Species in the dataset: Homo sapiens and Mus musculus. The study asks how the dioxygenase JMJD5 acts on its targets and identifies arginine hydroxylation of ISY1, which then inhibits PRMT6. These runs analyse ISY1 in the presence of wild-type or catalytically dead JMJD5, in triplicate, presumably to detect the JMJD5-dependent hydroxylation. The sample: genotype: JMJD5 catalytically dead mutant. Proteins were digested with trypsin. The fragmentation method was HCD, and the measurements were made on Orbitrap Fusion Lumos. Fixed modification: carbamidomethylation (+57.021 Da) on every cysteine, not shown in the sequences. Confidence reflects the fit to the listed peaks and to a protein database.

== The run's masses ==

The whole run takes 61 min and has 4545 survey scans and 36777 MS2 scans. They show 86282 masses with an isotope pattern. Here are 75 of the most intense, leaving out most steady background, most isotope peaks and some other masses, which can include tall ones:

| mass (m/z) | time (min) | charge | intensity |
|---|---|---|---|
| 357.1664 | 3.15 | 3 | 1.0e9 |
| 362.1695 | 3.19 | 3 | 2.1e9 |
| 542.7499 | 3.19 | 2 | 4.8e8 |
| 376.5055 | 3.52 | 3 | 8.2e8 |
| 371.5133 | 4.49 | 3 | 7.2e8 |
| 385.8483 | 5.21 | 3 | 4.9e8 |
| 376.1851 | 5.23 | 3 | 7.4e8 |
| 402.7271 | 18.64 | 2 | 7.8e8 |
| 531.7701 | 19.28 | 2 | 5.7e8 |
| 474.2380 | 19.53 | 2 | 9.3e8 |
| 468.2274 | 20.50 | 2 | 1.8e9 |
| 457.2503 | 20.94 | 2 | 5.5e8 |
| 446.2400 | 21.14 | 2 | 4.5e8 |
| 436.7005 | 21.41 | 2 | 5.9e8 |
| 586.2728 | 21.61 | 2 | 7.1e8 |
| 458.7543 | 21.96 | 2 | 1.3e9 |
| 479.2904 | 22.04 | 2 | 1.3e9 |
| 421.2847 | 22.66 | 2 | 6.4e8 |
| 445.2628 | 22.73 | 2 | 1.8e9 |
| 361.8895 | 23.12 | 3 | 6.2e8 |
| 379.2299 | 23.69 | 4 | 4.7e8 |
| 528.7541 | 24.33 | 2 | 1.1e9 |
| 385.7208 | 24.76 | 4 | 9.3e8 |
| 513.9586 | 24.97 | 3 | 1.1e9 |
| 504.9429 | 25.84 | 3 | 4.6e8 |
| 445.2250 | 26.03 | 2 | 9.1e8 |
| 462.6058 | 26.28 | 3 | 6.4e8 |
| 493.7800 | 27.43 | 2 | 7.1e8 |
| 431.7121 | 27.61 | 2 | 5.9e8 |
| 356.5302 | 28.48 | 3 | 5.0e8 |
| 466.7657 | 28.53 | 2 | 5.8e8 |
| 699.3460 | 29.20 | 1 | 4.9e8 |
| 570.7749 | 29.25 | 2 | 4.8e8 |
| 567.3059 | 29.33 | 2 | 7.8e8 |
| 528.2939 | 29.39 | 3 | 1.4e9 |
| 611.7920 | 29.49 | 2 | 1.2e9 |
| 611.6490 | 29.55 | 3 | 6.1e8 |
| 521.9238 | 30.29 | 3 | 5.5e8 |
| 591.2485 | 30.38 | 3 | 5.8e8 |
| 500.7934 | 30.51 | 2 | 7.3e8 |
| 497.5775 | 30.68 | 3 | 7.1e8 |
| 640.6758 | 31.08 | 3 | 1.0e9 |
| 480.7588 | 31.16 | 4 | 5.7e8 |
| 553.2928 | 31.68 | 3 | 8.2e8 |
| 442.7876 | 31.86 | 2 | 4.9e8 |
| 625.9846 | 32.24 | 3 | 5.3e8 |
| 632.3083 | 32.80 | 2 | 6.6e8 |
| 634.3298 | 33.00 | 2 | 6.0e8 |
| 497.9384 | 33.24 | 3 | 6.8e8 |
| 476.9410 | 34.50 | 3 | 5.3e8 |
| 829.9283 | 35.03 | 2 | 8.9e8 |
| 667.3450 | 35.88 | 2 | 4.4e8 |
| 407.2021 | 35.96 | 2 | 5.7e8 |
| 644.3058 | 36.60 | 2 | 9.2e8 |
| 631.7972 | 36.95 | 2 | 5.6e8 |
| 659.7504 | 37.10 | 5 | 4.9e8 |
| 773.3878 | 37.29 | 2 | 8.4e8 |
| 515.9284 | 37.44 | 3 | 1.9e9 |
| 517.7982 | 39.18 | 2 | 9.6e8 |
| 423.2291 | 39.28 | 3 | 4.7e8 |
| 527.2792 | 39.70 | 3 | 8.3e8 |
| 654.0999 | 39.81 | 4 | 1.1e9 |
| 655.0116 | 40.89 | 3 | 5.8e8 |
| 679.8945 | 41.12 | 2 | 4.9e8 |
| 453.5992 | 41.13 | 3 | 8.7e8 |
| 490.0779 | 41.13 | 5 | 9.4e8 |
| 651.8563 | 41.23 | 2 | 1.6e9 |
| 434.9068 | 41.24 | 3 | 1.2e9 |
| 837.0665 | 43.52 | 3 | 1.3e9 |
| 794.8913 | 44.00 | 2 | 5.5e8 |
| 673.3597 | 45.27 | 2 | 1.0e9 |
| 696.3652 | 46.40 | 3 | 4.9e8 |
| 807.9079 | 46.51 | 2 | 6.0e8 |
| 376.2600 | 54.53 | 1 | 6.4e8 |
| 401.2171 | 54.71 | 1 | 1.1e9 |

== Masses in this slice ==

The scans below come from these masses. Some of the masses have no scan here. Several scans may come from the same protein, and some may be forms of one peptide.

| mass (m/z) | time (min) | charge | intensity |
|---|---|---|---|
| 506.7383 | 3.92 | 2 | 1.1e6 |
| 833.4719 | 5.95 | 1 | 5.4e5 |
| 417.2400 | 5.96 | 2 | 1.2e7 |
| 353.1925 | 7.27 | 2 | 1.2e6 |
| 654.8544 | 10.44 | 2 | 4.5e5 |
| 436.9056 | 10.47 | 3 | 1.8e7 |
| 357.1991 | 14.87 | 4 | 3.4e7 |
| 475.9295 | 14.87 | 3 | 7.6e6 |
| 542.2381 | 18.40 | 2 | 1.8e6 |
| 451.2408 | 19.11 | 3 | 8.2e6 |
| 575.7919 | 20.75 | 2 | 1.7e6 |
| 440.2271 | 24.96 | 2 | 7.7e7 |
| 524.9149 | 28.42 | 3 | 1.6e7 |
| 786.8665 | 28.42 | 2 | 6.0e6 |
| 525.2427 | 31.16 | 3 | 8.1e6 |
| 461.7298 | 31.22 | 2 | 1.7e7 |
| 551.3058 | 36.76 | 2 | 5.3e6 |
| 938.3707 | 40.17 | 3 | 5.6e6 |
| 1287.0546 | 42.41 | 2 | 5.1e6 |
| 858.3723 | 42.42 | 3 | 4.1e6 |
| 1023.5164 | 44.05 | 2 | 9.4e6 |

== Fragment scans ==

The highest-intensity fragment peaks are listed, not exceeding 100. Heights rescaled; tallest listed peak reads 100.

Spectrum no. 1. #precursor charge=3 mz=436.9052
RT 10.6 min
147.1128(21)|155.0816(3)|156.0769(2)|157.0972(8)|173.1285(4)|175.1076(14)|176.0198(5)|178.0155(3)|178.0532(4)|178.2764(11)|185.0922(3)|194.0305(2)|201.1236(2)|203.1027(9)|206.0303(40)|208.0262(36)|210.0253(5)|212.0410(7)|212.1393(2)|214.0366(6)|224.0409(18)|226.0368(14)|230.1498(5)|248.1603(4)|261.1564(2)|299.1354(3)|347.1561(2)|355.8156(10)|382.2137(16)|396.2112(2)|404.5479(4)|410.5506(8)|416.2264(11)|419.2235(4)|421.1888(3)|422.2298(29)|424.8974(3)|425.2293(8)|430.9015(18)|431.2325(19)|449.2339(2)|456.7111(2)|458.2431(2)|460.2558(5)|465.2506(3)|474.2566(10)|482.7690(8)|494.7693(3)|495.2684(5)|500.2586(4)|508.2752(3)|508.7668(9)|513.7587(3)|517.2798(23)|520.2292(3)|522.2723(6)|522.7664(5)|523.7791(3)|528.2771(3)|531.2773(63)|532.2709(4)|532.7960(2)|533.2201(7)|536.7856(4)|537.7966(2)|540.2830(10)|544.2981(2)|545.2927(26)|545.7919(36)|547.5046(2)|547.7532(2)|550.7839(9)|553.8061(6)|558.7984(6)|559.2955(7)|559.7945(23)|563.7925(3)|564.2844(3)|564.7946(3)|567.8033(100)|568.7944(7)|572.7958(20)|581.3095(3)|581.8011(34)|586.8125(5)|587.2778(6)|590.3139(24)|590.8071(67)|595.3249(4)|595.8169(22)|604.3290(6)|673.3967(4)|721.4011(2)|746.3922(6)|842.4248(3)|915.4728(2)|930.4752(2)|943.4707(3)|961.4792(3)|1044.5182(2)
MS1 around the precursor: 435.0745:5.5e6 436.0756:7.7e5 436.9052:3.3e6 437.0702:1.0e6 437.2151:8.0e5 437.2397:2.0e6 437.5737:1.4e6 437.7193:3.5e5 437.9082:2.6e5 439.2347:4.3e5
Top hit: TTTRFRPSNTK (confident, 99%)
Interpreted peaks:
| m/z | ion |
|---|---|
| 147.1128 | y(1) |
| 175.1076 | a(2) |
| 185.0922 | b(2)-H2O |
| 203.1027 | b(2) |
| 230.1498 | y(2)-H2O |
| 248.1603 | y(2) |
| 299.1354 | internal-PSN |
| 382.2137 | b(6)^2+ |
| 416.2264 | y(7)-H2O^2+ |
| 422.2298 | b(7)-NH3^2+ |
| 425.2293 | y(7)^2+ |
| 430.9015 | precursor-H2O^3+ |
| 431.2325 | precursor-NH3^3+ |
| 449.2339 | y(4) |
| 460.2558 | b(4) |
| 465.2506 | b(8)-H2O^2+ |
| 474.2566 | b(8)^2+ |
| 494.7693 | y(8)-NH3^2+ |
| 522.2723 | b(9)-H2O^2+ |
| 522.7664 | b(9)-NH3^2+ |
| 528.2771 | y(5)-H2O |
| 531.2773 | b(9)^2+ |
| 545.2927 | y(9)-NH3^2+ |
| 545.7919 | y(9)-NH3^2+ isotope |
| 553.8061 | y(9)^2+ |
| 572.7958 | b(10)-H2O^2+ |
| 581.8011 | b(10)^2+ |
| 595.3249 | y(10)-H2O^2+ |
| 595.8169 | y(10)-NH3^2+ |
| 604.3290 | y(10)^2+ |
| 746.3922 | b(6)-NH3 |
| 930.4752 | b(8)-NH3 |
| 1044.5182 | b(9)-NH3 |

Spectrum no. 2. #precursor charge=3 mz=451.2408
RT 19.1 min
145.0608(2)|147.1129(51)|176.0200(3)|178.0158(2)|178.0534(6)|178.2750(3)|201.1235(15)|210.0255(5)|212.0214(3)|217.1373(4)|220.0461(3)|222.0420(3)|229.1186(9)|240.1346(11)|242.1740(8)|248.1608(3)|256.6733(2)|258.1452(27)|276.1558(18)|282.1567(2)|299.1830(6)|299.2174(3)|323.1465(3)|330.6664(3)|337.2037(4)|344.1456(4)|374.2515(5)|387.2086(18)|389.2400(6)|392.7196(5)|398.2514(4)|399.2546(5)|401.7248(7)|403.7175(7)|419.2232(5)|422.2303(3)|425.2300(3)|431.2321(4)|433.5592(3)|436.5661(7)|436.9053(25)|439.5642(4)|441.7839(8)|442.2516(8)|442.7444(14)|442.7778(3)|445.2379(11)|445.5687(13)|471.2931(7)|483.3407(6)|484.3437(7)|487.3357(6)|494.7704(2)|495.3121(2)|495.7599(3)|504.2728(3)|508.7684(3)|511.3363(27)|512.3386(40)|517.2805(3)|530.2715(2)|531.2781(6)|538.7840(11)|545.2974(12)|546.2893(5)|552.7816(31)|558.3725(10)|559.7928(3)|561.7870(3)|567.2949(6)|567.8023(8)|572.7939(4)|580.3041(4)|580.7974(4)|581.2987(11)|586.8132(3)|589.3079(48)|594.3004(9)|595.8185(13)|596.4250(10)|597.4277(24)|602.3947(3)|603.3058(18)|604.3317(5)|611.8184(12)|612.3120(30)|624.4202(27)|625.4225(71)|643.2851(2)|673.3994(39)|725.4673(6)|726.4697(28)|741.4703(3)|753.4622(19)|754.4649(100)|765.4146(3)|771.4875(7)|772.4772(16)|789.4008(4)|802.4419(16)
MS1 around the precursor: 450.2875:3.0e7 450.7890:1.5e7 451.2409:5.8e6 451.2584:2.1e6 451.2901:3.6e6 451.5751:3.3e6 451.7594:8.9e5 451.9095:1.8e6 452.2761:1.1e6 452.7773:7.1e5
Compared with scan 1, the neutral mass is about 43.01 Da heavier. The peaks in common include that scan's y(1), y(2), y(7)^2+ and y(10)^2+. Shifted by that mass, divided by the ion's charge: scan 1's b(6)^2+ to 403.7175, b(8)^2+ to 495.7599, b(9)^2+ to 552.7816, b(10)^2+ to 603.3058.
Top hit: [+43.0058]-TTTRFRPSNTK (probable, 85%); alternatively something unlisted (unlikely, 15%)
Interpreted peaks:
| m/z | ion |
|---|---|
| 145.0608 | b(1) |
| 147.1129 | y(1) |
| 248.1608 | y(2) |
| 403.7175 | b(6)^2+ |
| 425.2300 | y(7)^2+ |
| 445.2379 | precursor-H2O^3+ |
| 445.5687 | precursor-NH3^3+ |
| 494.7704 | y(8)-NH3^2+ |
| 495.7599 | b(8)^2+ |
| 545.2974 | y(9)-NH3^2+ |
| 546.2893 | y(5) |
| 552.7816 | b(9)^2+ |
| 594.3004 | b(10)-H2O^2+ |
| 595.8185 | y(10)-NH3^2+ |
| 603.3058 | b(10)^2+ |
| 604.3317 | y(10)^2+ |
| 789.4008 | b(6)-NH3 |

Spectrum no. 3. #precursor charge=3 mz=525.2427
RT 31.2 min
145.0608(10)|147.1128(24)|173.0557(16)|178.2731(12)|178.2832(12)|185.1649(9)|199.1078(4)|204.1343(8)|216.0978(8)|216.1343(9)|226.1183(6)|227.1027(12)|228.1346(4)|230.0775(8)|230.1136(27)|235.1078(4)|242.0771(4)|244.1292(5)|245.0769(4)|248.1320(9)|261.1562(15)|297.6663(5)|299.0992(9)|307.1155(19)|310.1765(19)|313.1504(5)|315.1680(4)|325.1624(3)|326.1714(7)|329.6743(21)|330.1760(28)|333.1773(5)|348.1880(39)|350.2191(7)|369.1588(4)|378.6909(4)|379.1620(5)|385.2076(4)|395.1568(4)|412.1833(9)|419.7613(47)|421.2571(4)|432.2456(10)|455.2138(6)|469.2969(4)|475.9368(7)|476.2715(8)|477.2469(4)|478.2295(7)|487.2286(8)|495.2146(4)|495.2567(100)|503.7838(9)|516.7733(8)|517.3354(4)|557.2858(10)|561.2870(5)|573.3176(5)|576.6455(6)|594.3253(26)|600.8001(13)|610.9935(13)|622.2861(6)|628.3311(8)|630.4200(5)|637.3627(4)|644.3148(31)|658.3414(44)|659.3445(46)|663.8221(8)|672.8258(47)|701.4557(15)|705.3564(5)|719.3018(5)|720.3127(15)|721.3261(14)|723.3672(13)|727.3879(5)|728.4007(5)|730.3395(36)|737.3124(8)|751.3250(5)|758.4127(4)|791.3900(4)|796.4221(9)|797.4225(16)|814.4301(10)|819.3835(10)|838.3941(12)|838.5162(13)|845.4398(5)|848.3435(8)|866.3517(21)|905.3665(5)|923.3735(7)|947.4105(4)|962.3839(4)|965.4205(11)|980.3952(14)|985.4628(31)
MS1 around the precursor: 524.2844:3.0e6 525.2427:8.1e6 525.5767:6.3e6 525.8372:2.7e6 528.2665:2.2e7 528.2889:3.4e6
Top hit: GGN[+0.9840]GSSKFDEVFSNK (confident, 99%)
Interpreted peaks:
| m/z | ion |
|---|---|
| 145.0608 | internal-GS |
| 147.1128 | y(1) |
| 173.0557 | internal-GN[+0.9840] |
| 216.1343 | internal-SK |
| 230.0775 | b(3) |
| 235.1078 | internal-FS |
| 244.1292 | y(2)-NH3 |
| 245.0769 | internal-DE |
| 248.1320 | y(4)^2+ |
| 261.1562 | y(2) |
| 297.6663 | y(5)^2+ |
| 330.1760 | y(3)-H2O |
| 348.1880 | y(3) |
| 477.2469 | y(4)-H2O |
| 478.2295 | y(4)-NH3 |
| 487.2286 | y(13)^3+ |
| 495.2567 | y(4) |
| 557.2858 | y(9)^2+ |
| 594.3253 | y(5) |
| 600.8001 | y(10)^2+ |
| 644.3148 | y(11)^2+ |
| 663.8221 | y(12)-H2O^2+ |
| 672.8258 | y(12)^2+ |
| 705.3564 | y(6)-H2O |
| 719.3018 | b(8)-NH3 |
| 723.3672 | y(6) |
| 730.3395 | y(13)^2+ |
| 838.3941 | y(7) |
| 962.3839 | b(10)-H2O |
| 980.3952 | b(10) |
| 985.4628 | y(8) |

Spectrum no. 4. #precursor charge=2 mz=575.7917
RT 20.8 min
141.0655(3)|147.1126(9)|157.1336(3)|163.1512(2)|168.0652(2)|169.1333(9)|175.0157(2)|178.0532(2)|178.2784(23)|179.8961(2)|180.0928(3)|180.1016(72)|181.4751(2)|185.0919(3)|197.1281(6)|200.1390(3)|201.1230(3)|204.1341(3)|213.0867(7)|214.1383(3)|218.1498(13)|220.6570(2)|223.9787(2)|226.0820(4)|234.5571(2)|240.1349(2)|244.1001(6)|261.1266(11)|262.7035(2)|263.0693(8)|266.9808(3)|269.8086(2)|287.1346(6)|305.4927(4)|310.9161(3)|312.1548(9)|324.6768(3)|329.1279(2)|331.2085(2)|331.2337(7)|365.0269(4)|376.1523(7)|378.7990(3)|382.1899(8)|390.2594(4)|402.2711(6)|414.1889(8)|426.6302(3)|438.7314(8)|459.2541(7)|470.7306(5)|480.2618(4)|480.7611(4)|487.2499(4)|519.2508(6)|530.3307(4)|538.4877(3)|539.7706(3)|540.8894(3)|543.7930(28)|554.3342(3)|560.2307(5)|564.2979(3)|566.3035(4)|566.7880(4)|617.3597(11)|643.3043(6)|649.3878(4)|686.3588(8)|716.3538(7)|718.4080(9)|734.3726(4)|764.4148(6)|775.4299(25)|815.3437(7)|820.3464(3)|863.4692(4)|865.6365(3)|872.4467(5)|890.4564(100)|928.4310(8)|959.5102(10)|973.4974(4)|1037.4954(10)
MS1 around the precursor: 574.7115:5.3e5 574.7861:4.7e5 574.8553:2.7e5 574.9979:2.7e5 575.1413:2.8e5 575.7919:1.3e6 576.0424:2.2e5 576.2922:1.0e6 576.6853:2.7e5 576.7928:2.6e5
Top hit: LM[+15.9949]DGTSQALAK (confident, 99%)
Interpreted peaks:
| m/z | ion |
|---|---|
| 147.1126 | y(1) |
| 197.1281 | b(2)-CH4SO |
| 200.1390 | y(2)-H2O |
| 201.1230 | y(2)-NH3 |
| 218.1498 | y(2) |
| 261.1266 | b(2) |
| 287.1346 | internal-SQA |
| 312.1548 | b(3)-CH4SO |
| 331.2337 | y(3) |
| 376.1523 | b(3) |
| 402.2711 | y(4) |
| 487.2499 | y(10)-CH4SO^2+ |
| 519.2508 | y(10)^2+ |
| 530.3307 | y(5) |
| 543.7930 | precursor-CH4SO^2+ |
| 566.7880 | precursor-H2O^2+ |
| 617.3597 | y(6) |
| 718.4080 | y(7) |
| 775.4299 | y(8) |
| 820.3464 | b(8) |
| 872.4467 | y(9)-H2O |
| 890.4564 | y(9) |
| 973.4974 | y(10)-CH4SO |
| 1037.4954 | y(10) |

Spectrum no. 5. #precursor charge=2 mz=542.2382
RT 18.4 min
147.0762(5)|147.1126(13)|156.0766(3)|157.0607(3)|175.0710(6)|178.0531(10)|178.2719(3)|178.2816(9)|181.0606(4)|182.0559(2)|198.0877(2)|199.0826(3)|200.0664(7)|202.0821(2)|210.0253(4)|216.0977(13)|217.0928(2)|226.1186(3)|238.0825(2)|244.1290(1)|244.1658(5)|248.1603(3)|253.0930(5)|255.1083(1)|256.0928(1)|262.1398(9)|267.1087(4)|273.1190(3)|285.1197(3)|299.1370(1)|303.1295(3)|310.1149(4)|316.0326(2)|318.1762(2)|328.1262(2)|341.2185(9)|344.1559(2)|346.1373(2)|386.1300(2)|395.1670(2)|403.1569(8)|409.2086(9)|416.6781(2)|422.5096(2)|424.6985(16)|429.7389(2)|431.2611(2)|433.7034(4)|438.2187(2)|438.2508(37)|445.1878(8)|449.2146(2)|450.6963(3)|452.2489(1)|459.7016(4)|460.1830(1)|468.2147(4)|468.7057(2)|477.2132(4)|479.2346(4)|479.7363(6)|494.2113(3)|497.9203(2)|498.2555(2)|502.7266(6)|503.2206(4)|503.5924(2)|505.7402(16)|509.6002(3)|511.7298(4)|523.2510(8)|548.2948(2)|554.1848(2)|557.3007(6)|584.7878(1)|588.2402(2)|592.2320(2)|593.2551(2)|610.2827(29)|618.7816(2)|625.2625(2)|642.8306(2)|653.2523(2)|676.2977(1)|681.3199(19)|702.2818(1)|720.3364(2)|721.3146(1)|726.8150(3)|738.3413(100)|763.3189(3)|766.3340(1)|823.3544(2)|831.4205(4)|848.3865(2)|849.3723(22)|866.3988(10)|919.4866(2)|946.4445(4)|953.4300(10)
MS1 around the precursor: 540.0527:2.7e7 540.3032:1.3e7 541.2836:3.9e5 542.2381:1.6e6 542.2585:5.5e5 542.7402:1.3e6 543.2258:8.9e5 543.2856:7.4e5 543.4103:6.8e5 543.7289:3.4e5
Top hit: [+43.0058]-SSQGASNFDK (probable, 85%); alternatively something unlisted (unlikely, 15%)
Interpreted peaks:
| m/z | ion |
|---|---|
| 147.1126 | y(1) |
| 198.0877 | internal-SQ-H2O |
| 200.0664 | b(2)-H2O |
| 202.0821 | internal-SN |
| 216.0977 | internal-SQ |
| 244.1290 | y(2)-H2O |
| 255.1083 | internal-SQG-H2O |
| 262.1398 | y(2) |
| 273.1190 | internal-SQG |
| 328.1262 | b(3)-H2O |
| 344.1559 | internal-SQGA |
| 346.1373 | b(3) |
| 386.1300 | b(4)-NH3 |
| 403.1569 | b(4) |
| 409.2086 | y(3) |
| 424.6985 | y(8)-H2O^2+ |
| 433.7034 | y(8)^2+ |
| 468.2147 | y(9)-H2O^2+ |
| 468.7057 | y(9)-NH3^2+ |
| 523.2510 | y(4) |
| 593.2551 | y(5)-NH3 |
| 610.2827 | y(5) |
| 681.3199 | y(6) |
| 720.3364 | y(7)-H2O |
| 721.3146 | y(7)-NH3 |
| 738.3413 | y(7) |
| 848.3865 | y(8)-H2O |
| 849.3723 | y(8)-NH3 |
| 866.3988 | y(8) |
| 953.4300 | y(9) |

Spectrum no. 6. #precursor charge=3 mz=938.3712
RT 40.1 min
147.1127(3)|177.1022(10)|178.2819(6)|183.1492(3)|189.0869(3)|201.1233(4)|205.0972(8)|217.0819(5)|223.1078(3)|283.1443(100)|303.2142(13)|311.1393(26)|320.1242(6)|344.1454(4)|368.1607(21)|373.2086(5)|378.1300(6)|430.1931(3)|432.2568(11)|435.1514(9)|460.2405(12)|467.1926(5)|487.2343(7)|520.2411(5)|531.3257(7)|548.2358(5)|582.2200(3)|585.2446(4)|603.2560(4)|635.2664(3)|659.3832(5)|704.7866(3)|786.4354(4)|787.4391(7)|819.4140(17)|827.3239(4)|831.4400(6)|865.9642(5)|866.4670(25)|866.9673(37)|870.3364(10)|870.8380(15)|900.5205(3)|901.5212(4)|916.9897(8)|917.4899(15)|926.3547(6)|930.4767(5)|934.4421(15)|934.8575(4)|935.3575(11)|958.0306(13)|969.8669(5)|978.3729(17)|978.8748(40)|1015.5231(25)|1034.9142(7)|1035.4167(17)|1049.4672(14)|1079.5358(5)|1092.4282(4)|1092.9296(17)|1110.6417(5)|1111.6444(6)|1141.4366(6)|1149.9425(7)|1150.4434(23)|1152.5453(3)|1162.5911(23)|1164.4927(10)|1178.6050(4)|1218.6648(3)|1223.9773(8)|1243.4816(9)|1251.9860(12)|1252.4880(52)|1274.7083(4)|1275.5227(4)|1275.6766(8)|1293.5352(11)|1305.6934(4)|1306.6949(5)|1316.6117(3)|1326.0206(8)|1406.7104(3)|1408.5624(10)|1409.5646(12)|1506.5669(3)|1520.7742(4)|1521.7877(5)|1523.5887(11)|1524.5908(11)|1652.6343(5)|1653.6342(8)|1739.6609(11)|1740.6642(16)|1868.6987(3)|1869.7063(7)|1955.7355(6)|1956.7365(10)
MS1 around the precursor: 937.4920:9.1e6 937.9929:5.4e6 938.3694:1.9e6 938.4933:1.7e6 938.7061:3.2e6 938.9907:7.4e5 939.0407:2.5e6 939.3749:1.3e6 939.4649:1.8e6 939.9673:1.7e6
Top hit: YFGFDDLSESEDDEDDDCQVERK (confident, 99%)
Interpreted peaks:
| m/z | ion |
|---|---|
| 147.1127 | y(1) |
| 283.1443 | a(2) |
| 303.2142 | y(2) |
| 311.1393 | b(2) |
| 320.1242 | internal-GFD |
| 344.1454 | internal-DDL |
| 368.1607 | b(3) |
| 378.1300 | internal-FDD |
| 432.2568 | y(3) |
| 435.1514 | internal-GFDD |
| 467.1926 | internal-FGFD |
| 531.3257 | y(4) |
| 659.3832 | y(5) |
| 704.7866 | y(11)^2+ |
| 819.4140 | y(6) |
| 870.3364 | y(14)^2+ |
| 870.8380 | y(14)^2+ isotope |
| 934.4421 | y(7) |
| 934.8575 | y(15)^2+ |
| 969.8669 | y(16)-NH3^2+ |
| 978.3729 | y(16)^2+ |
| 1034.9142 | y(17)^2+ |
| 1035.4167 | y(17)^2+ isotope |
| 1049.4672 | y(8) |
| 1092.4282 | y(18)^2+ |
| 1141.4366 | y(19)-NH3^2+ |
| 1149.9425 | y(19)^2+ |
| 1164.4927 | y(9) |
| 1243.4816 | y(21)-NH3^2+ |
| 1251.9860 | y(21)^2+ |
| 1275.5227 | y(10)-H2O |
| 1293.5352 | y(10) |
| 1408.5624 | y(11) |
| 1409.5646 | y(11) isotope |
| 1506.5669 | y(12)-NH3 |
| 1523.5887 | y(12) |
| 1524.5908 | y(12) isotope |
| 1652.6343 | y(13) |
| 1653.6342 | y(13) isotope |
| 1739.6609 | y(14) |
| 1740.6642 | y(14) isotope |
| 1868.6987 | y(15) |
| 1869.7063 | y(15) isotope |
| 1955.7355 | y(16) |
| 1956.7365 | y(16) isotope |

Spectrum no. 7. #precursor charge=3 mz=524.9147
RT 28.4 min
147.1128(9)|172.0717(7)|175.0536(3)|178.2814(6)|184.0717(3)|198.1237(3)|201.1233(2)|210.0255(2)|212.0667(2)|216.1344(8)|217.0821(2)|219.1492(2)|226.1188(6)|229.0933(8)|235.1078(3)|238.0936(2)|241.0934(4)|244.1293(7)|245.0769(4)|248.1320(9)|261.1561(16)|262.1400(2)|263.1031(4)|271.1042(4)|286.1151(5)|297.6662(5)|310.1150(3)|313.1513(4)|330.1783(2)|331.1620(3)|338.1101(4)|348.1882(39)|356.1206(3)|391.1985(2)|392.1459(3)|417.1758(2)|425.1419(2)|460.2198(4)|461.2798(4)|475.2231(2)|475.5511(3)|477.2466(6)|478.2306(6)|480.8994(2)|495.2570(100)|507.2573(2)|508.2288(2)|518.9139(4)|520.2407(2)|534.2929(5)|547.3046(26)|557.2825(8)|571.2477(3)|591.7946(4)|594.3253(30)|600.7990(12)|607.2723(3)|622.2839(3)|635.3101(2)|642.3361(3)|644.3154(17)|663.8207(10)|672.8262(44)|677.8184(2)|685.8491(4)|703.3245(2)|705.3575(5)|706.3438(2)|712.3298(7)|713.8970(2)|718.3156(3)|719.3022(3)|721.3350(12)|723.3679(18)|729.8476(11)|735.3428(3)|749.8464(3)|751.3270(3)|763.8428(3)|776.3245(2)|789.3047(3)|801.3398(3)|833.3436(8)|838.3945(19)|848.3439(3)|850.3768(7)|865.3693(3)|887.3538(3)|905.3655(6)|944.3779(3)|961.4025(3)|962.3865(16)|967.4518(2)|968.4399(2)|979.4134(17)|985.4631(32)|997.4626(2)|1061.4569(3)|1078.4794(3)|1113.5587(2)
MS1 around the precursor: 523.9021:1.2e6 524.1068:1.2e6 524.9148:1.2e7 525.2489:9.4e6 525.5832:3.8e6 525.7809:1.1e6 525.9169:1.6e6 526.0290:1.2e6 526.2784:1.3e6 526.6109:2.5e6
Compared with scan 3, the neutral mass is about 0.98 Da lighter. The peaks in common include scan 3's y(5)^2+, y(6), y(7), y(8), y(9)^2+, y(10)^2+, y(11)^2+ and y(12)^2+. Shifted by that mass, divided by the ion's charge: scan 3's b(3) to 229.0933, b(10) to 979.4134, y(13)^2+ to 729.8476.
Top hit: GGNGSSKFDEVFSNK (confident, 99%)
Interpreted peaks:
| m/z | ion |
|---|---|
| 147.1128 | y(1) |
| 172.0717 | internal-GN |
| 198.1237 | internal-SK-H2O |
| 212.0667 | b(3)-NH3 |
| 216.1344 | internal-SK |
| 217.0821 | internal-DE-CO |
| 229.0933 | b(3) |
| 235.1078 | internal-FS |
| 244.1293 | y(2)-NH3 |
| 245.0769 | internal-DE |
| 248.1320 | y(4)^2+ |
| 261.1561 | y(2) |
| 263.1031 | internal-FD |
| 286.1151 | b(4) |
| 297.6662 | y(5)^2+ |
| 330.1783 | y(3)-H2O |
| 331.1620 | y(3)-NH3 |
| 348.1882 | y(3) |
| 356.1206 | b(5)-NH3 |
| 391.1985 | internal-KFD |
| 392.1459 | internal-FDE |
| 417.1758 | b(9)-NH3^2+ |
| 477.2466 | y(4)-H2O |
| 478.2306 | y(4)-NH3 |
| 495.2570 | y(4) |
| 518.9139 | precursor-H2O^3+ |
| 520.2407 | internal-KFDE |
| 557.2825 | y(9)^2+ |
| 571.2477 | b(7)-NH3 |
| 591.7946 | y(10)-H2O^2+ |
| 594.3253 | y(5) |
| 600.7990 | y(10)^2+ |
| 635.3101 | y(11)-H2O^2+ |
| 644.3154 | y(11)^2+ |
| 663.8207 | y(12)-H2O^2+ |
| 672.8262 | y(12)^2+ |
| 705.3575 | y(6)-H2O |
| 706.3438 | y(6)-NH3 |
| 718.3156 | b(8)-NH3 |
| 721.3350 | y(13)-NH3^2+ |
| 723.3679 | y(6) |
| 729.8476 | y(13)^2+ |
| 735.3428 | b(8) |
| 749.8464 | y(14)-NH3^2+ |
| 833.3436 | b(9)-NH3 |
| 838.3945 | y(7) |
| 850.3768 | b(9) |
| 961.4025 | b(10)-H2O |
| 962.3865 | b(10)-NH3 |
| 967.4518 | y(8)-H2O |
| 968.4399 | y(8)-NH3 |
| 979.4134 | b(10) |
| 985.4631 | y(8) |
| 1061.4569 | b(11)-NH3 |
| 1078.4794 | b(11) |
| 1113.5587 | y(9) |

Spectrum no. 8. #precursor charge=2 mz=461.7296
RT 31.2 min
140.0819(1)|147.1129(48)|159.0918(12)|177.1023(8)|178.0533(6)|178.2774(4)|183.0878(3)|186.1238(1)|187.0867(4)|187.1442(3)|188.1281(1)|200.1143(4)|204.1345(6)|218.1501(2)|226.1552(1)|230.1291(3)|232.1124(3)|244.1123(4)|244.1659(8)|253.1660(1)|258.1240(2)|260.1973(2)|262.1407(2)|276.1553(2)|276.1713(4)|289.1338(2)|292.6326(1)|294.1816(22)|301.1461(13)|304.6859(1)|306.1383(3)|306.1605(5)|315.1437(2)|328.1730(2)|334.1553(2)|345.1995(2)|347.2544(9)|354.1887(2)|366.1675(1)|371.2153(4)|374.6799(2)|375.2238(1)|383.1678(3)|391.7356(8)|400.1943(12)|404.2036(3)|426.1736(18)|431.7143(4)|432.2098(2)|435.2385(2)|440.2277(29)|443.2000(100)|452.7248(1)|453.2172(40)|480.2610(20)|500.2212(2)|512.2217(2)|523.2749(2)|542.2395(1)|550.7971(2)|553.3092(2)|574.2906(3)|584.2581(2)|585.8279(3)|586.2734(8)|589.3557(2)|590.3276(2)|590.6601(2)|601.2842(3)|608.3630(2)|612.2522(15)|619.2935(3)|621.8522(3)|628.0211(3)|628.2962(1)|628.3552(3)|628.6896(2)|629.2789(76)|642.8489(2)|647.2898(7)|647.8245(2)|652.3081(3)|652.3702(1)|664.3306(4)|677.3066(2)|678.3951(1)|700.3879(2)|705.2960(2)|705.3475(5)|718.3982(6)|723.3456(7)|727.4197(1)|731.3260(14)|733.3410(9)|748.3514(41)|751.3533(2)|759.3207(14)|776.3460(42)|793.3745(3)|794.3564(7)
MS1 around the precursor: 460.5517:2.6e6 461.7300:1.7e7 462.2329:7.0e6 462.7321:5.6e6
Top hit: [+43.0058]-RAGDWFK (probable, 90%)
Interpreted peaks:
| m/z | ion |
|---|---|
| 147.1129 | y(1) |
| 159.0918 | immonium W |
| 200.1143 | b(1) |
| 276.1713 | y(2)-H2O |
| 294.1816 | y(2) |
| 306.1383 | b(5)-H2O^2+ |
| 306.1605 | internal-WF-CO |
| 315.1437 | b(5)^2+ |
| 328.1730 | b(3) |
| 334.1553 | internal-WF |
| 426.1736 | b(4)-NH3 |
| 443.2000 | b(4) |
| 452.7248 | precursor-H2O^2+ |
| 453.2172 | precursor-NH3^2+ |
| 480.2610 | y(3) |
| 601.2842 | a(5) |
| 612.2522 | b(5)-NH3 |
| 629.2789 | b(5) |
| 652.3081 | y(5) |
| 723.3456 | y(6) |
| 748.3514 | a(6) |
| 759.3207 | b(6)-NH3 |
| 776.3460 | b(6) |

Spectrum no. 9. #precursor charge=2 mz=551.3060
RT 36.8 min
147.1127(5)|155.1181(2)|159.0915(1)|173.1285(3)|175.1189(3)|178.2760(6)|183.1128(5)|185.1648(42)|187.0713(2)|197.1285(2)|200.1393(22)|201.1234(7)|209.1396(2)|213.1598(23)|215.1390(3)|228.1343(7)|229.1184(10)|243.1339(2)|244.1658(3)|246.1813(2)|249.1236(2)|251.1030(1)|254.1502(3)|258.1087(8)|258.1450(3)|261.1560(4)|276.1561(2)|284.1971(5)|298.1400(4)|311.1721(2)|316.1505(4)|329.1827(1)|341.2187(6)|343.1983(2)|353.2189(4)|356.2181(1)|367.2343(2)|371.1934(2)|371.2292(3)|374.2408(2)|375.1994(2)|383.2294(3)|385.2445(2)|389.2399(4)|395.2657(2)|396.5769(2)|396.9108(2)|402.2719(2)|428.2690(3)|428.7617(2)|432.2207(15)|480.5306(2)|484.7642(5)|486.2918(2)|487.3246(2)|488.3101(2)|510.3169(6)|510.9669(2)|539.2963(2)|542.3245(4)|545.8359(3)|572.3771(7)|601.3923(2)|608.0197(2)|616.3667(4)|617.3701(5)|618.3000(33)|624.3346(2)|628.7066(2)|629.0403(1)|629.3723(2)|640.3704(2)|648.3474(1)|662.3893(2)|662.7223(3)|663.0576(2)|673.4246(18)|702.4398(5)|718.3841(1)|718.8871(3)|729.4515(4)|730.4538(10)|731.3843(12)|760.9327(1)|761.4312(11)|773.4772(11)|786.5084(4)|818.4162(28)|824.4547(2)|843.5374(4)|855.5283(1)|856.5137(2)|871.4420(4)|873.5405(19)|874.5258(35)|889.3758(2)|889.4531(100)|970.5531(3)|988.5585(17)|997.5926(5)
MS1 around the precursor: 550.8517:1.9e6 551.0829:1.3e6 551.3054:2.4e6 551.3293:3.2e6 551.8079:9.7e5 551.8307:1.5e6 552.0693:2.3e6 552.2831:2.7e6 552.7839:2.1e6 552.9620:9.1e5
Top hit: LVASLWGAER (confident, 99%)
Interpreted peaks:
| m/z | ion |
|---|---|
| 159.0915 | immonium W |
| 173.1285 | internal-SL-CO |
| 175.1189 | y(1) |
| 183.1128 | internal-SL-H2O |
| 185.1648 | a(2) |
| 201.1234 | internal-SL |
| 213.1598 | b(2) |
| 258.1087 | internal-GAE |
| 258.1450 | internal-VAS |
| 284.1971 | b(3) |
| 353.2189 | b(4)-H2O |
| 371.2292 | b(4) |
| 375.1994 | y(3) |
| 432.2207 | y(4) |
| 618.3000 | y(5) |
| 731.3843 | y(6) |
| 818.4162 | y(7) |
| 871.4420 | y(8)-H2O |
| 889.4531 | y(8) |
Likely co-fragmented peptide: NLTATLVLEK/2 at m/z 551.33, with y(1) 147.1127, b(2) 228.1343, y(2) 276.1561, b(3) 329.1827, y(3) 389.2399, y(4) 488.3101, y(5) 601.3923, y(6) 702.4398, y(7) 773.4772, y(8) 874.5258

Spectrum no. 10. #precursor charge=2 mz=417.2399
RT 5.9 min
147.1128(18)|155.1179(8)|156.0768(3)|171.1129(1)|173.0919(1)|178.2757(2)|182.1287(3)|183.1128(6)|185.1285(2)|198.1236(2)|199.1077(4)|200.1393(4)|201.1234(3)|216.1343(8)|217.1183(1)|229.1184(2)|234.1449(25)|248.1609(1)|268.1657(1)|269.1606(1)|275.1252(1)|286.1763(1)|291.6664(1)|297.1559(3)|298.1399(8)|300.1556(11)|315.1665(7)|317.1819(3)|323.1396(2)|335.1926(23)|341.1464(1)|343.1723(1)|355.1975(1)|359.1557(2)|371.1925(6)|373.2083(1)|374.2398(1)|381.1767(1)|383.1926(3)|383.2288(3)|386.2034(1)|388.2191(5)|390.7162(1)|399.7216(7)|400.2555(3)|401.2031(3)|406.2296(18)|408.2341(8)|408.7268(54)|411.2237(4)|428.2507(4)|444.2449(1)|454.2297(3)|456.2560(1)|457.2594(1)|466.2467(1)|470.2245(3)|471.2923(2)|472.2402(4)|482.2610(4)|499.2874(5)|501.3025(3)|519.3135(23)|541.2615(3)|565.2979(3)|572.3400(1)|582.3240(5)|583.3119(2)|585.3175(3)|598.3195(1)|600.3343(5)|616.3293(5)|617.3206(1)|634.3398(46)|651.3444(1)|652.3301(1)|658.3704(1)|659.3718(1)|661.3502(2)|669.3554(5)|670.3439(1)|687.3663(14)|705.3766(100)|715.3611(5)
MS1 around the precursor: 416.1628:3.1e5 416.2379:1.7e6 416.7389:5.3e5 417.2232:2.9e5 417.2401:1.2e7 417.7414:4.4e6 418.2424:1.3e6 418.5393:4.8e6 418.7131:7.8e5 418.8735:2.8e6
Top hit: KADIATSK (confident, 99%)
Interpreted peaks:
| m/z | ion |
|---|---|
| 147.1128 | y(1) |
| 173.0919 | internal-AT |
| 182.1287 | b(2)-H2O |
| 183.1128 | b(2)-NH3 |
| 185.1285 | internal-IA |
| 200.1393 | b(2) |
| 201.1234 | internal-DI-CO |
| 216.1343 | y(2)-H2O |
| 217.1183 | y(2)-NH3 |
| 229.1184 | internal-DI |
| 234.1449 | y(2) |
| 268.1657 | internal-IAT-H2O |
| 286.1763 | internal-IAT |
| 291.6664 | b(6)-H2O^2+ |
| 297.1559 | b(3)-H2O |
| 298.1399 | b(3)-NH3 |
| 300.1556 | internal-ADI |
| 315.1665 | b(3) |
| 317.1819 | y(3)-H2O |
| 335.1926 | y(3) |
| 371.1925 | internal-ADIA |
| 373.2083 | internal-IATS |
| 388.2191 | y(4)-H2O |
| 400.2555 | a(4) |
| 401.2031 | internal-DIAT |
| 406.2296 | y(4) |
| 408.2341 | precursor-H2O^2+ |
| 408.7268 | precursor-NH3^2+ |
| 411.2237 | b(4)-NH3 |
| 428.2507 | b(4) |
| 471.2923 | a(5) |
| 482.2610 | b(5)-NH3 |
| 499.2874 | b(5) |
| 501.3025 | y(5)-H2O |
| 519.3135 | y(5) |
| 572.3400 | a(6) |
| 582.3240 | b(6)-H2O |
| 583.3119 | b(6)-NH3 |
| 600.3343 | b(6) |
| 616.3293 | y(6)-H2O |
| 634.3398 | y(6) |
| 659.3718 | a(7) |
| 669.3554 | b(7)-H2O |
| 670.3439 | b(7)-NH3 |
| 687.3663 | b(7) |
| 705.3766 | y(7) |

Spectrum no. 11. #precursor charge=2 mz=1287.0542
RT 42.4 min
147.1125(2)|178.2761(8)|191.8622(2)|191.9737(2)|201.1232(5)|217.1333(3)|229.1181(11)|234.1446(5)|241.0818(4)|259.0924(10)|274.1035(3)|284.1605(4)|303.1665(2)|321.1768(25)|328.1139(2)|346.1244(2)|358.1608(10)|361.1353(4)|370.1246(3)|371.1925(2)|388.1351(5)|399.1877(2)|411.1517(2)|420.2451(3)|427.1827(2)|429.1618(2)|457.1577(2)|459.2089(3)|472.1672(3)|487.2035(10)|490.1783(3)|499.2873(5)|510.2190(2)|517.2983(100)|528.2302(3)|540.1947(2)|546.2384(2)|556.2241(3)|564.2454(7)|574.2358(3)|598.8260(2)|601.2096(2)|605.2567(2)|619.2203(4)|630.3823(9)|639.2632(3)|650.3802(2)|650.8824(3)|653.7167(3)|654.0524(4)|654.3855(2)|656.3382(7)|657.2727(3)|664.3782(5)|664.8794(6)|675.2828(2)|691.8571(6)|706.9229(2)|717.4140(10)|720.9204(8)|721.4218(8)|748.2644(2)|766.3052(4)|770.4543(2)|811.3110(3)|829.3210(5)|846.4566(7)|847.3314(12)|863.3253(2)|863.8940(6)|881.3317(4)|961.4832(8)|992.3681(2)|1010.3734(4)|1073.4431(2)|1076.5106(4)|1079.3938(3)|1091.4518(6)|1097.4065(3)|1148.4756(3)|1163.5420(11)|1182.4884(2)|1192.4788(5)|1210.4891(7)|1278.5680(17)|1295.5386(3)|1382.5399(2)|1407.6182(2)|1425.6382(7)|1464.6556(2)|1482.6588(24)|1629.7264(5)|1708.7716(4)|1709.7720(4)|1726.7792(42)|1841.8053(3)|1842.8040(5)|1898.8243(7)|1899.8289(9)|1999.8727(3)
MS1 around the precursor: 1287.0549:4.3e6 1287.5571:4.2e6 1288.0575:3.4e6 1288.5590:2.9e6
Top hit: VEEESTGDPFGFDSDDESLPVSSK (confident, 99%)
Interpreted peaks:
| m/z | ion |
|---|---|
| 147.1125 | y(1) |
| 201.1232 | a(2) |
| 229.1181 | b(2) |
| 234.1446 | y(2) |
| 241.0818 | internal-EE-H2O |
| 259.0924 | internal-EE |
| 274.1035 | internal-TGD |
| 284.1605 | internal-PVS |
| 303.1665 | y(3)-H2O |
| 321.1768 | y(3) |
| 328.1139 | internal-EES-H2O |
| 346.1244 | internal-EES |
| 358.1608 | b(3) |
| 361.1353 | internal-STGD |
| 370.1246 | internal-EEE-H2O |
| 371.1925 | internal-PVSS |
| 388.1351 | internal-EEE |
| 420.2451 | y(4) |
| 459.2089 | a(4) |
| 487.2035 | b(4) |
| 499.2873 | y(5)-H2O |
| 517.2983 | y(5) |
| 546.2384 | a(5) |
| 556.2241 | b(5)-H2O |
| 564.2454 | internal-PFGFD |
| 574.2358 | b(5) |
| 630.3823 | y(6) |
| 657.2727 | b(6)-H2O |
| 675.2828 | b(6) |
| 717.4140 | y(7) |
| 829.3210 | b(8)-H2O |
| 846.4566 | y(8) |
| 847.3314 | b(8) |
| 863.8940 | y(16)^2+ |
| 961.4832 | y(9) |
| 1073.4431 | b(10)-H2O |
| 1076.5106 | y(10) |
| 1091.4518 | b(10) |
| 1148.4756 | b(11) |
| 1163.5420 | y(11) |
| 1278.5680 | y(12) |
| 1295.5386 | b(12) |
| 1407.6182 | y(13)-H2O |
| 1425.6382 | y(13) |
| 1464.6556 | y(14)-H2O |
| 1482.6588 | y(14) |
| 1629.7264 | y(15) |
| 1708.7716 | y(16)-H2O |
| 1709.7720 | y(16)-H2O isotope |
| 1726.7792 | y(16) |
| 1841.8053 | y(17) |
| 1842.8040 | y(17) isotope |
| 1898.8243 | y(18) |
| 1899.8289 | y(18) isotope |
| 1999.8727 | y(19) |

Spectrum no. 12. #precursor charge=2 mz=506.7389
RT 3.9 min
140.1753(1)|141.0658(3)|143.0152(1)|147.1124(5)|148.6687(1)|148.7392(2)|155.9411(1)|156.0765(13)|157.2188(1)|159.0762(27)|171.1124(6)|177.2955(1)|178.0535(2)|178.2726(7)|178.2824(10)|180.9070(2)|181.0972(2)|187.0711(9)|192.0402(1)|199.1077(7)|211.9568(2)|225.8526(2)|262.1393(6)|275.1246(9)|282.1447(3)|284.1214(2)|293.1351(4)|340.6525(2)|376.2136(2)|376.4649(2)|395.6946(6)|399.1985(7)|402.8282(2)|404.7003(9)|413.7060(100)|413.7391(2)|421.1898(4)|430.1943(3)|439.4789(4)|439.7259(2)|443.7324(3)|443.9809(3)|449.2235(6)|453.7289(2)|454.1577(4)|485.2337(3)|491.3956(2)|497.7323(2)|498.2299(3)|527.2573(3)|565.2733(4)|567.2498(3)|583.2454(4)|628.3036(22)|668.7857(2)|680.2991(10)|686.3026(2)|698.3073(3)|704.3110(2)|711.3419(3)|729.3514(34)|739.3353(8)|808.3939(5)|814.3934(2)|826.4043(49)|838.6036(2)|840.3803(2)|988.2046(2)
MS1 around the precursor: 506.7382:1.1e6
Top hit: DAPTTQHDK (confident, 99%)
Interpreted peaks:
| m/z | ion |
|---|---|
| 147.1124 | y(1) |
| 159.0762 | a(2) |
| 171.1124 | internal-PT-CO |
| 181.0972 | internal-PT-H2O |
| 187.0711 | b(2) |
| 199.1077 | internal-PT |
| 262.1393 | y(2) |
| 284.1214 | b(3) |
| 399.1985 | y(3) |
| 404.7003 | y(7)-H2O^2+ |
| 413.7060 | y(7)^2+ |
| 449.2235 | y(8)^2+ |
| 497.7323 | precursor-H2O^2+ |
| 527.2573 | y(4) |
| 565.2733 | internal-PTTQH |
| 628.3036 | y(5) |
| 680.2991 | internal-PTTQHD |
| 711.3419 | y(6)-H2O |
| 729.3514 | y(6) |
| 808.3939 | y(7)-H2O |
| 826.4043 | y(7) |

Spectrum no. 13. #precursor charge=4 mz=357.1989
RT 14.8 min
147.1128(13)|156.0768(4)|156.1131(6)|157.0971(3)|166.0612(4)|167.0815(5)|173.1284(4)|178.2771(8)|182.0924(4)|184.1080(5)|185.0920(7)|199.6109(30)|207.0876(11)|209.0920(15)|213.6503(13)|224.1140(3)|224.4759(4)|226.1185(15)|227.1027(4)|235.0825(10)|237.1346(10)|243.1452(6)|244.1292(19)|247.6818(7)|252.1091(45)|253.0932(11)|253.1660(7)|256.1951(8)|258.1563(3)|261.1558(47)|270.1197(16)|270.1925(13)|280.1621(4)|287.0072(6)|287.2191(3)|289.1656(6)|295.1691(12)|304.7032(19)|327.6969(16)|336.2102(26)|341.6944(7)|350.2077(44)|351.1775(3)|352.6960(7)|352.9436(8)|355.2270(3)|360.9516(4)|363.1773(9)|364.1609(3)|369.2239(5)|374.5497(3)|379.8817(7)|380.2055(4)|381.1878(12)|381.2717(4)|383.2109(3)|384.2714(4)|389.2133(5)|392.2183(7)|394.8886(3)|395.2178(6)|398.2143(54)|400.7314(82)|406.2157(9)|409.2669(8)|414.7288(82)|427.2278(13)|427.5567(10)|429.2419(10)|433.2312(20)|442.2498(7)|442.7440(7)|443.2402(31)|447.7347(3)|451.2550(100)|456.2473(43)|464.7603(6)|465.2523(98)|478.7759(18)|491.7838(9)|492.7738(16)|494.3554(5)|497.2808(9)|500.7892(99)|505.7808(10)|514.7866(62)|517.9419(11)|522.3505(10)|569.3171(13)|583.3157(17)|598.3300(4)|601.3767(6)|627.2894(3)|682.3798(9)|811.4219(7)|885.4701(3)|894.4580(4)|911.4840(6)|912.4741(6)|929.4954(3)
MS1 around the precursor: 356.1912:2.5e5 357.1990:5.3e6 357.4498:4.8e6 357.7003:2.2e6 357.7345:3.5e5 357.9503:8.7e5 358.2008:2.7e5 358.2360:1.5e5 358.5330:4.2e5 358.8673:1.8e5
Top hit: IRRLCETVHNK (confident, 99%)
Interpreted peaks:
| m/z | ion |
|---|---|
| 147.1128 | y(1) |
| 199.6109 | y(3)^2+ |
| 213.6503 | b(3)^2+ |
| 224.1140 | internal-HN-CO |
| 237.1346 | internal-VH |
| 243.1452 | y(2)-H2O |
| 244.1292 | y(2)-NH3 |
| 252.1091 | internal-HN |
| 253.1660 | b(2)-NH3 |
| 261.1558 | y(2) |
| 270.1925 | b(2) |
| 341.6944 | b(5)-NH3^2+ |
| 350.2077 | b(5)^2+ |
| 351.1775 | internal-VHN |
| 352.6960 | precursor-H2O^4+ |
| 352.9436 | precursor-NH3^4+ |
| 380.2055 | y(3)-H2O |
| 381.1878 | y(3)-NH3 |
| 389.2133 | b(9)^3+ |
| 398.2143 | y(3) |
| 406.2157 | b(6)-NH3^2+ |
| 409.2669 | b(3)-NH3 |
| 414.7288 | b(6)^2+ |
| 427.2278 | b(10)^3+ |
| 456.2473 | b(7)-H2O^2+ |
| 465.2523 | b(7)^2+ |
| 497.2808 | y(4) |
| 505.7808 | b(8)-H2O^2+ |
| 514.7866 | b(8)^2+ |
| 522.3505 | b(4)-NH3 |
| 583.3157 | b(9)^2+ |
| 598.3300 | y(5) |
| 682.3798 | b(5)-NH3 |
| 811.4219 | b(6)-NH3 |
| 911.4840 | b(7)-H2O |
| 912.4741 | b(7)-NH3 |
| 929.4954 | b(7) |

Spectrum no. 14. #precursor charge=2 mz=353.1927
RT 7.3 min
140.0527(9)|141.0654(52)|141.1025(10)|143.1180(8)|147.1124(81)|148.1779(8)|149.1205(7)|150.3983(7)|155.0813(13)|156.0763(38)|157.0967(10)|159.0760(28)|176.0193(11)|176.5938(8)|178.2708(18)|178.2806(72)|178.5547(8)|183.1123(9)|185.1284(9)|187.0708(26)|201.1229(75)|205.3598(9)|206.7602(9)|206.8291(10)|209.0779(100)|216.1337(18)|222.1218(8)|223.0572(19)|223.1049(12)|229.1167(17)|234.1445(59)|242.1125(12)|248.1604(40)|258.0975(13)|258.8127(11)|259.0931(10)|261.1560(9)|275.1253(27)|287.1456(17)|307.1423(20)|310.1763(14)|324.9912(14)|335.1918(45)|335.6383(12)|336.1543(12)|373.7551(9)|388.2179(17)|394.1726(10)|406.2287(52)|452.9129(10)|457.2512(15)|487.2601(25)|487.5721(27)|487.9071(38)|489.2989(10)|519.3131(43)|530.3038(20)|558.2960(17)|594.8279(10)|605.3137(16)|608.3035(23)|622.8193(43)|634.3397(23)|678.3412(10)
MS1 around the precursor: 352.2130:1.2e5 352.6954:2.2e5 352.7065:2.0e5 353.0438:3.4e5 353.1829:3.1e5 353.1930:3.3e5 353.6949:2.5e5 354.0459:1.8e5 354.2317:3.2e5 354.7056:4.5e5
Compared with scan 10, the neutral mass is about 128.09 Da lighter. Recurring here: scan 10's y(1), y(2), y(3), y(4), y(5) and y(6). Moved by the same mass: that scan's b(3) to 187.0708 (b(2) here).
Top hit: ADIATSK (confident, 99%)
Interpreted peaks:
| m/z | ion |
|---|---|
| 147.1124 | y(1) |
| 159.0760 | a(2) |
| 187.0708 | b(2) |
| 216.1337 | y(2)-H2O |
| 234.1445 | y(2) |
| 335.1918 | y(3) |
| 388.2179 | y(4)-H2O |
| 406.2287 | y(4) |
| 519.3131 | y(5) |
| 634.3397 | y(6) |

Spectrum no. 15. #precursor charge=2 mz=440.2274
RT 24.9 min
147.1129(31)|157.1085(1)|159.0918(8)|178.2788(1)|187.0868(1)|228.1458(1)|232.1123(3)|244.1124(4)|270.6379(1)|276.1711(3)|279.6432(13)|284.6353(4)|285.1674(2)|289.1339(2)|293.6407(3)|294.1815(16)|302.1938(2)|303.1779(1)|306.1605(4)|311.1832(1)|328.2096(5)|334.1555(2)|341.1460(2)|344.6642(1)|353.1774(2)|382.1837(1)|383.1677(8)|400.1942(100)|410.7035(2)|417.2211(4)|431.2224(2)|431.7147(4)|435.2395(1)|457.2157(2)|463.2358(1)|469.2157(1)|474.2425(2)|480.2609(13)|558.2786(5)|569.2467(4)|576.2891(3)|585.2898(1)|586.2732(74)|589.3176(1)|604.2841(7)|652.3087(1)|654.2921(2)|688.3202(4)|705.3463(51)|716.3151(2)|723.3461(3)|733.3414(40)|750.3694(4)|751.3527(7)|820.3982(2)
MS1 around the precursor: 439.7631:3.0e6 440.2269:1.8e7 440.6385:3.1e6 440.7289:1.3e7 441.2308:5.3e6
Compared with scan 8, the neutral mass is about 43.00 Da lighter. Shared peaks include that scan's y(1), y(2), y(3), y(5) and y(6). Shifted by that mass, divided by the ion's charge: scan 8's b(3) to 285.1674, b(4) to 400.1942, b(5) to 586.2732, b(5)^2+ to 293.6407, b(6) to 733.3414.
Top hit: RAGDWFK (confident, 99%)
Interpreted peaks:
| m/z | ion |
|---|---|
| 147.1129 | y(1) |
| 159.0918 | immonium W |
| 228.1458 | b(2) |
| 276.1711 | y(2)-H2O |
| 284.6353 | b(5)-H2O^2+ |
| 285.1674 | b(3) |
| 293.6407 | b(5)^2+ |
| 294.1815 | y(2) |
| 306.1605 | internal-WF-CO |
| 334.1555 | internal-WF |
| 382.1837 | b(4)-H2O |
| 383.1677 | b(4)-NH3 |
| 400.1942 | b(4) |
| 431.2224 | precursor-H2O^2+ |
| 431.7147 | precursor-NH3^2+ |
| 463.2358 | y(3)-NH3 |
| 480.2609 | y(3) |
| 558.2786 | a(5) |
| 569.2467 | b(5)-NH3 |
| 586.2732 | b(5) |
| 652.3087 | y(5) |
| 705.3463 | a(6) |
| 716.3151 | b(6)-NH3 |
| 723.3461 | y(6) |
| 733.3414 | b(6) |

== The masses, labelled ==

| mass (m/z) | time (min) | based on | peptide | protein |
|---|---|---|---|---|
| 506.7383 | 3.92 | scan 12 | DAPTTQHDK | WAPL |
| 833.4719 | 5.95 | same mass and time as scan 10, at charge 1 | KADIATSK | WAPL |
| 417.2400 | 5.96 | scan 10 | KADIATSK | WAPL |
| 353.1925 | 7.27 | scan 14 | ADIATSK | WAPL |
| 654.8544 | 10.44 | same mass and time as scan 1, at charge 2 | TTTRFRPSNTK | WAPL |
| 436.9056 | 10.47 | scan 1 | TTTRFRPSNTK | WAPL |
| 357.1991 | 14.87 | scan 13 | IRRLCETVHNK | WAPL |
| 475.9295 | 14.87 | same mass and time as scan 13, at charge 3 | IRRLCETVHNK | WAPL |
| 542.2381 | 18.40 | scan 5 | [+43.0058]-SSQGASNFDK | WAPL |
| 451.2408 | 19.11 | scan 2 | [+43.0058]-TTTRFRPSNTK | WAPL |
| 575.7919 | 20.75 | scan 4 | LM[+15.9949]DGTSQALAK | WAPL |
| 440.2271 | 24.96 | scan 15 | RAGDWFK | WAPL |
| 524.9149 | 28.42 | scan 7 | GGNGSSKFDEVFSNK | WAPL |
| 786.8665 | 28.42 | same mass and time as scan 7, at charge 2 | GGNGSSKFDEVFSNK | WAPL |
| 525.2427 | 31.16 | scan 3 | GGN[+0.9840]GSSKFDEVFSNK | WAPL |
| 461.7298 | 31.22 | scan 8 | [+43.0058]-RAGDWFK | WAPL |
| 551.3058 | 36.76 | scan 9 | LVASLWGAER | WAPL |
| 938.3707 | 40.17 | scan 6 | YFGFDDLSESEDDEDDDCQVERK | WAPL |
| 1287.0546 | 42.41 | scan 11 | VEEESTGDPFGFDSDDESLPVSSK | WAPL |
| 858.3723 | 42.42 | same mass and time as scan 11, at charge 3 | VEEESTGDPFGFDSDDESLPVSSK | WAPL |
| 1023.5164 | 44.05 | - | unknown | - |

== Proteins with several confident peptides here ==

- Scans 1, 2, 3, 4, 5, 6, 7, 8, 9, 10, 11, 12, 13, 14 and 15: 12 peptides of Wings apart-like protein homolog (WAPL, Q7Z5K2). These scans cover residues 13-27, 64-87, 304-324, 401-419, 452-474, 772-782, 806-812, 844-853 and 1060-1068 of its 1190 residues.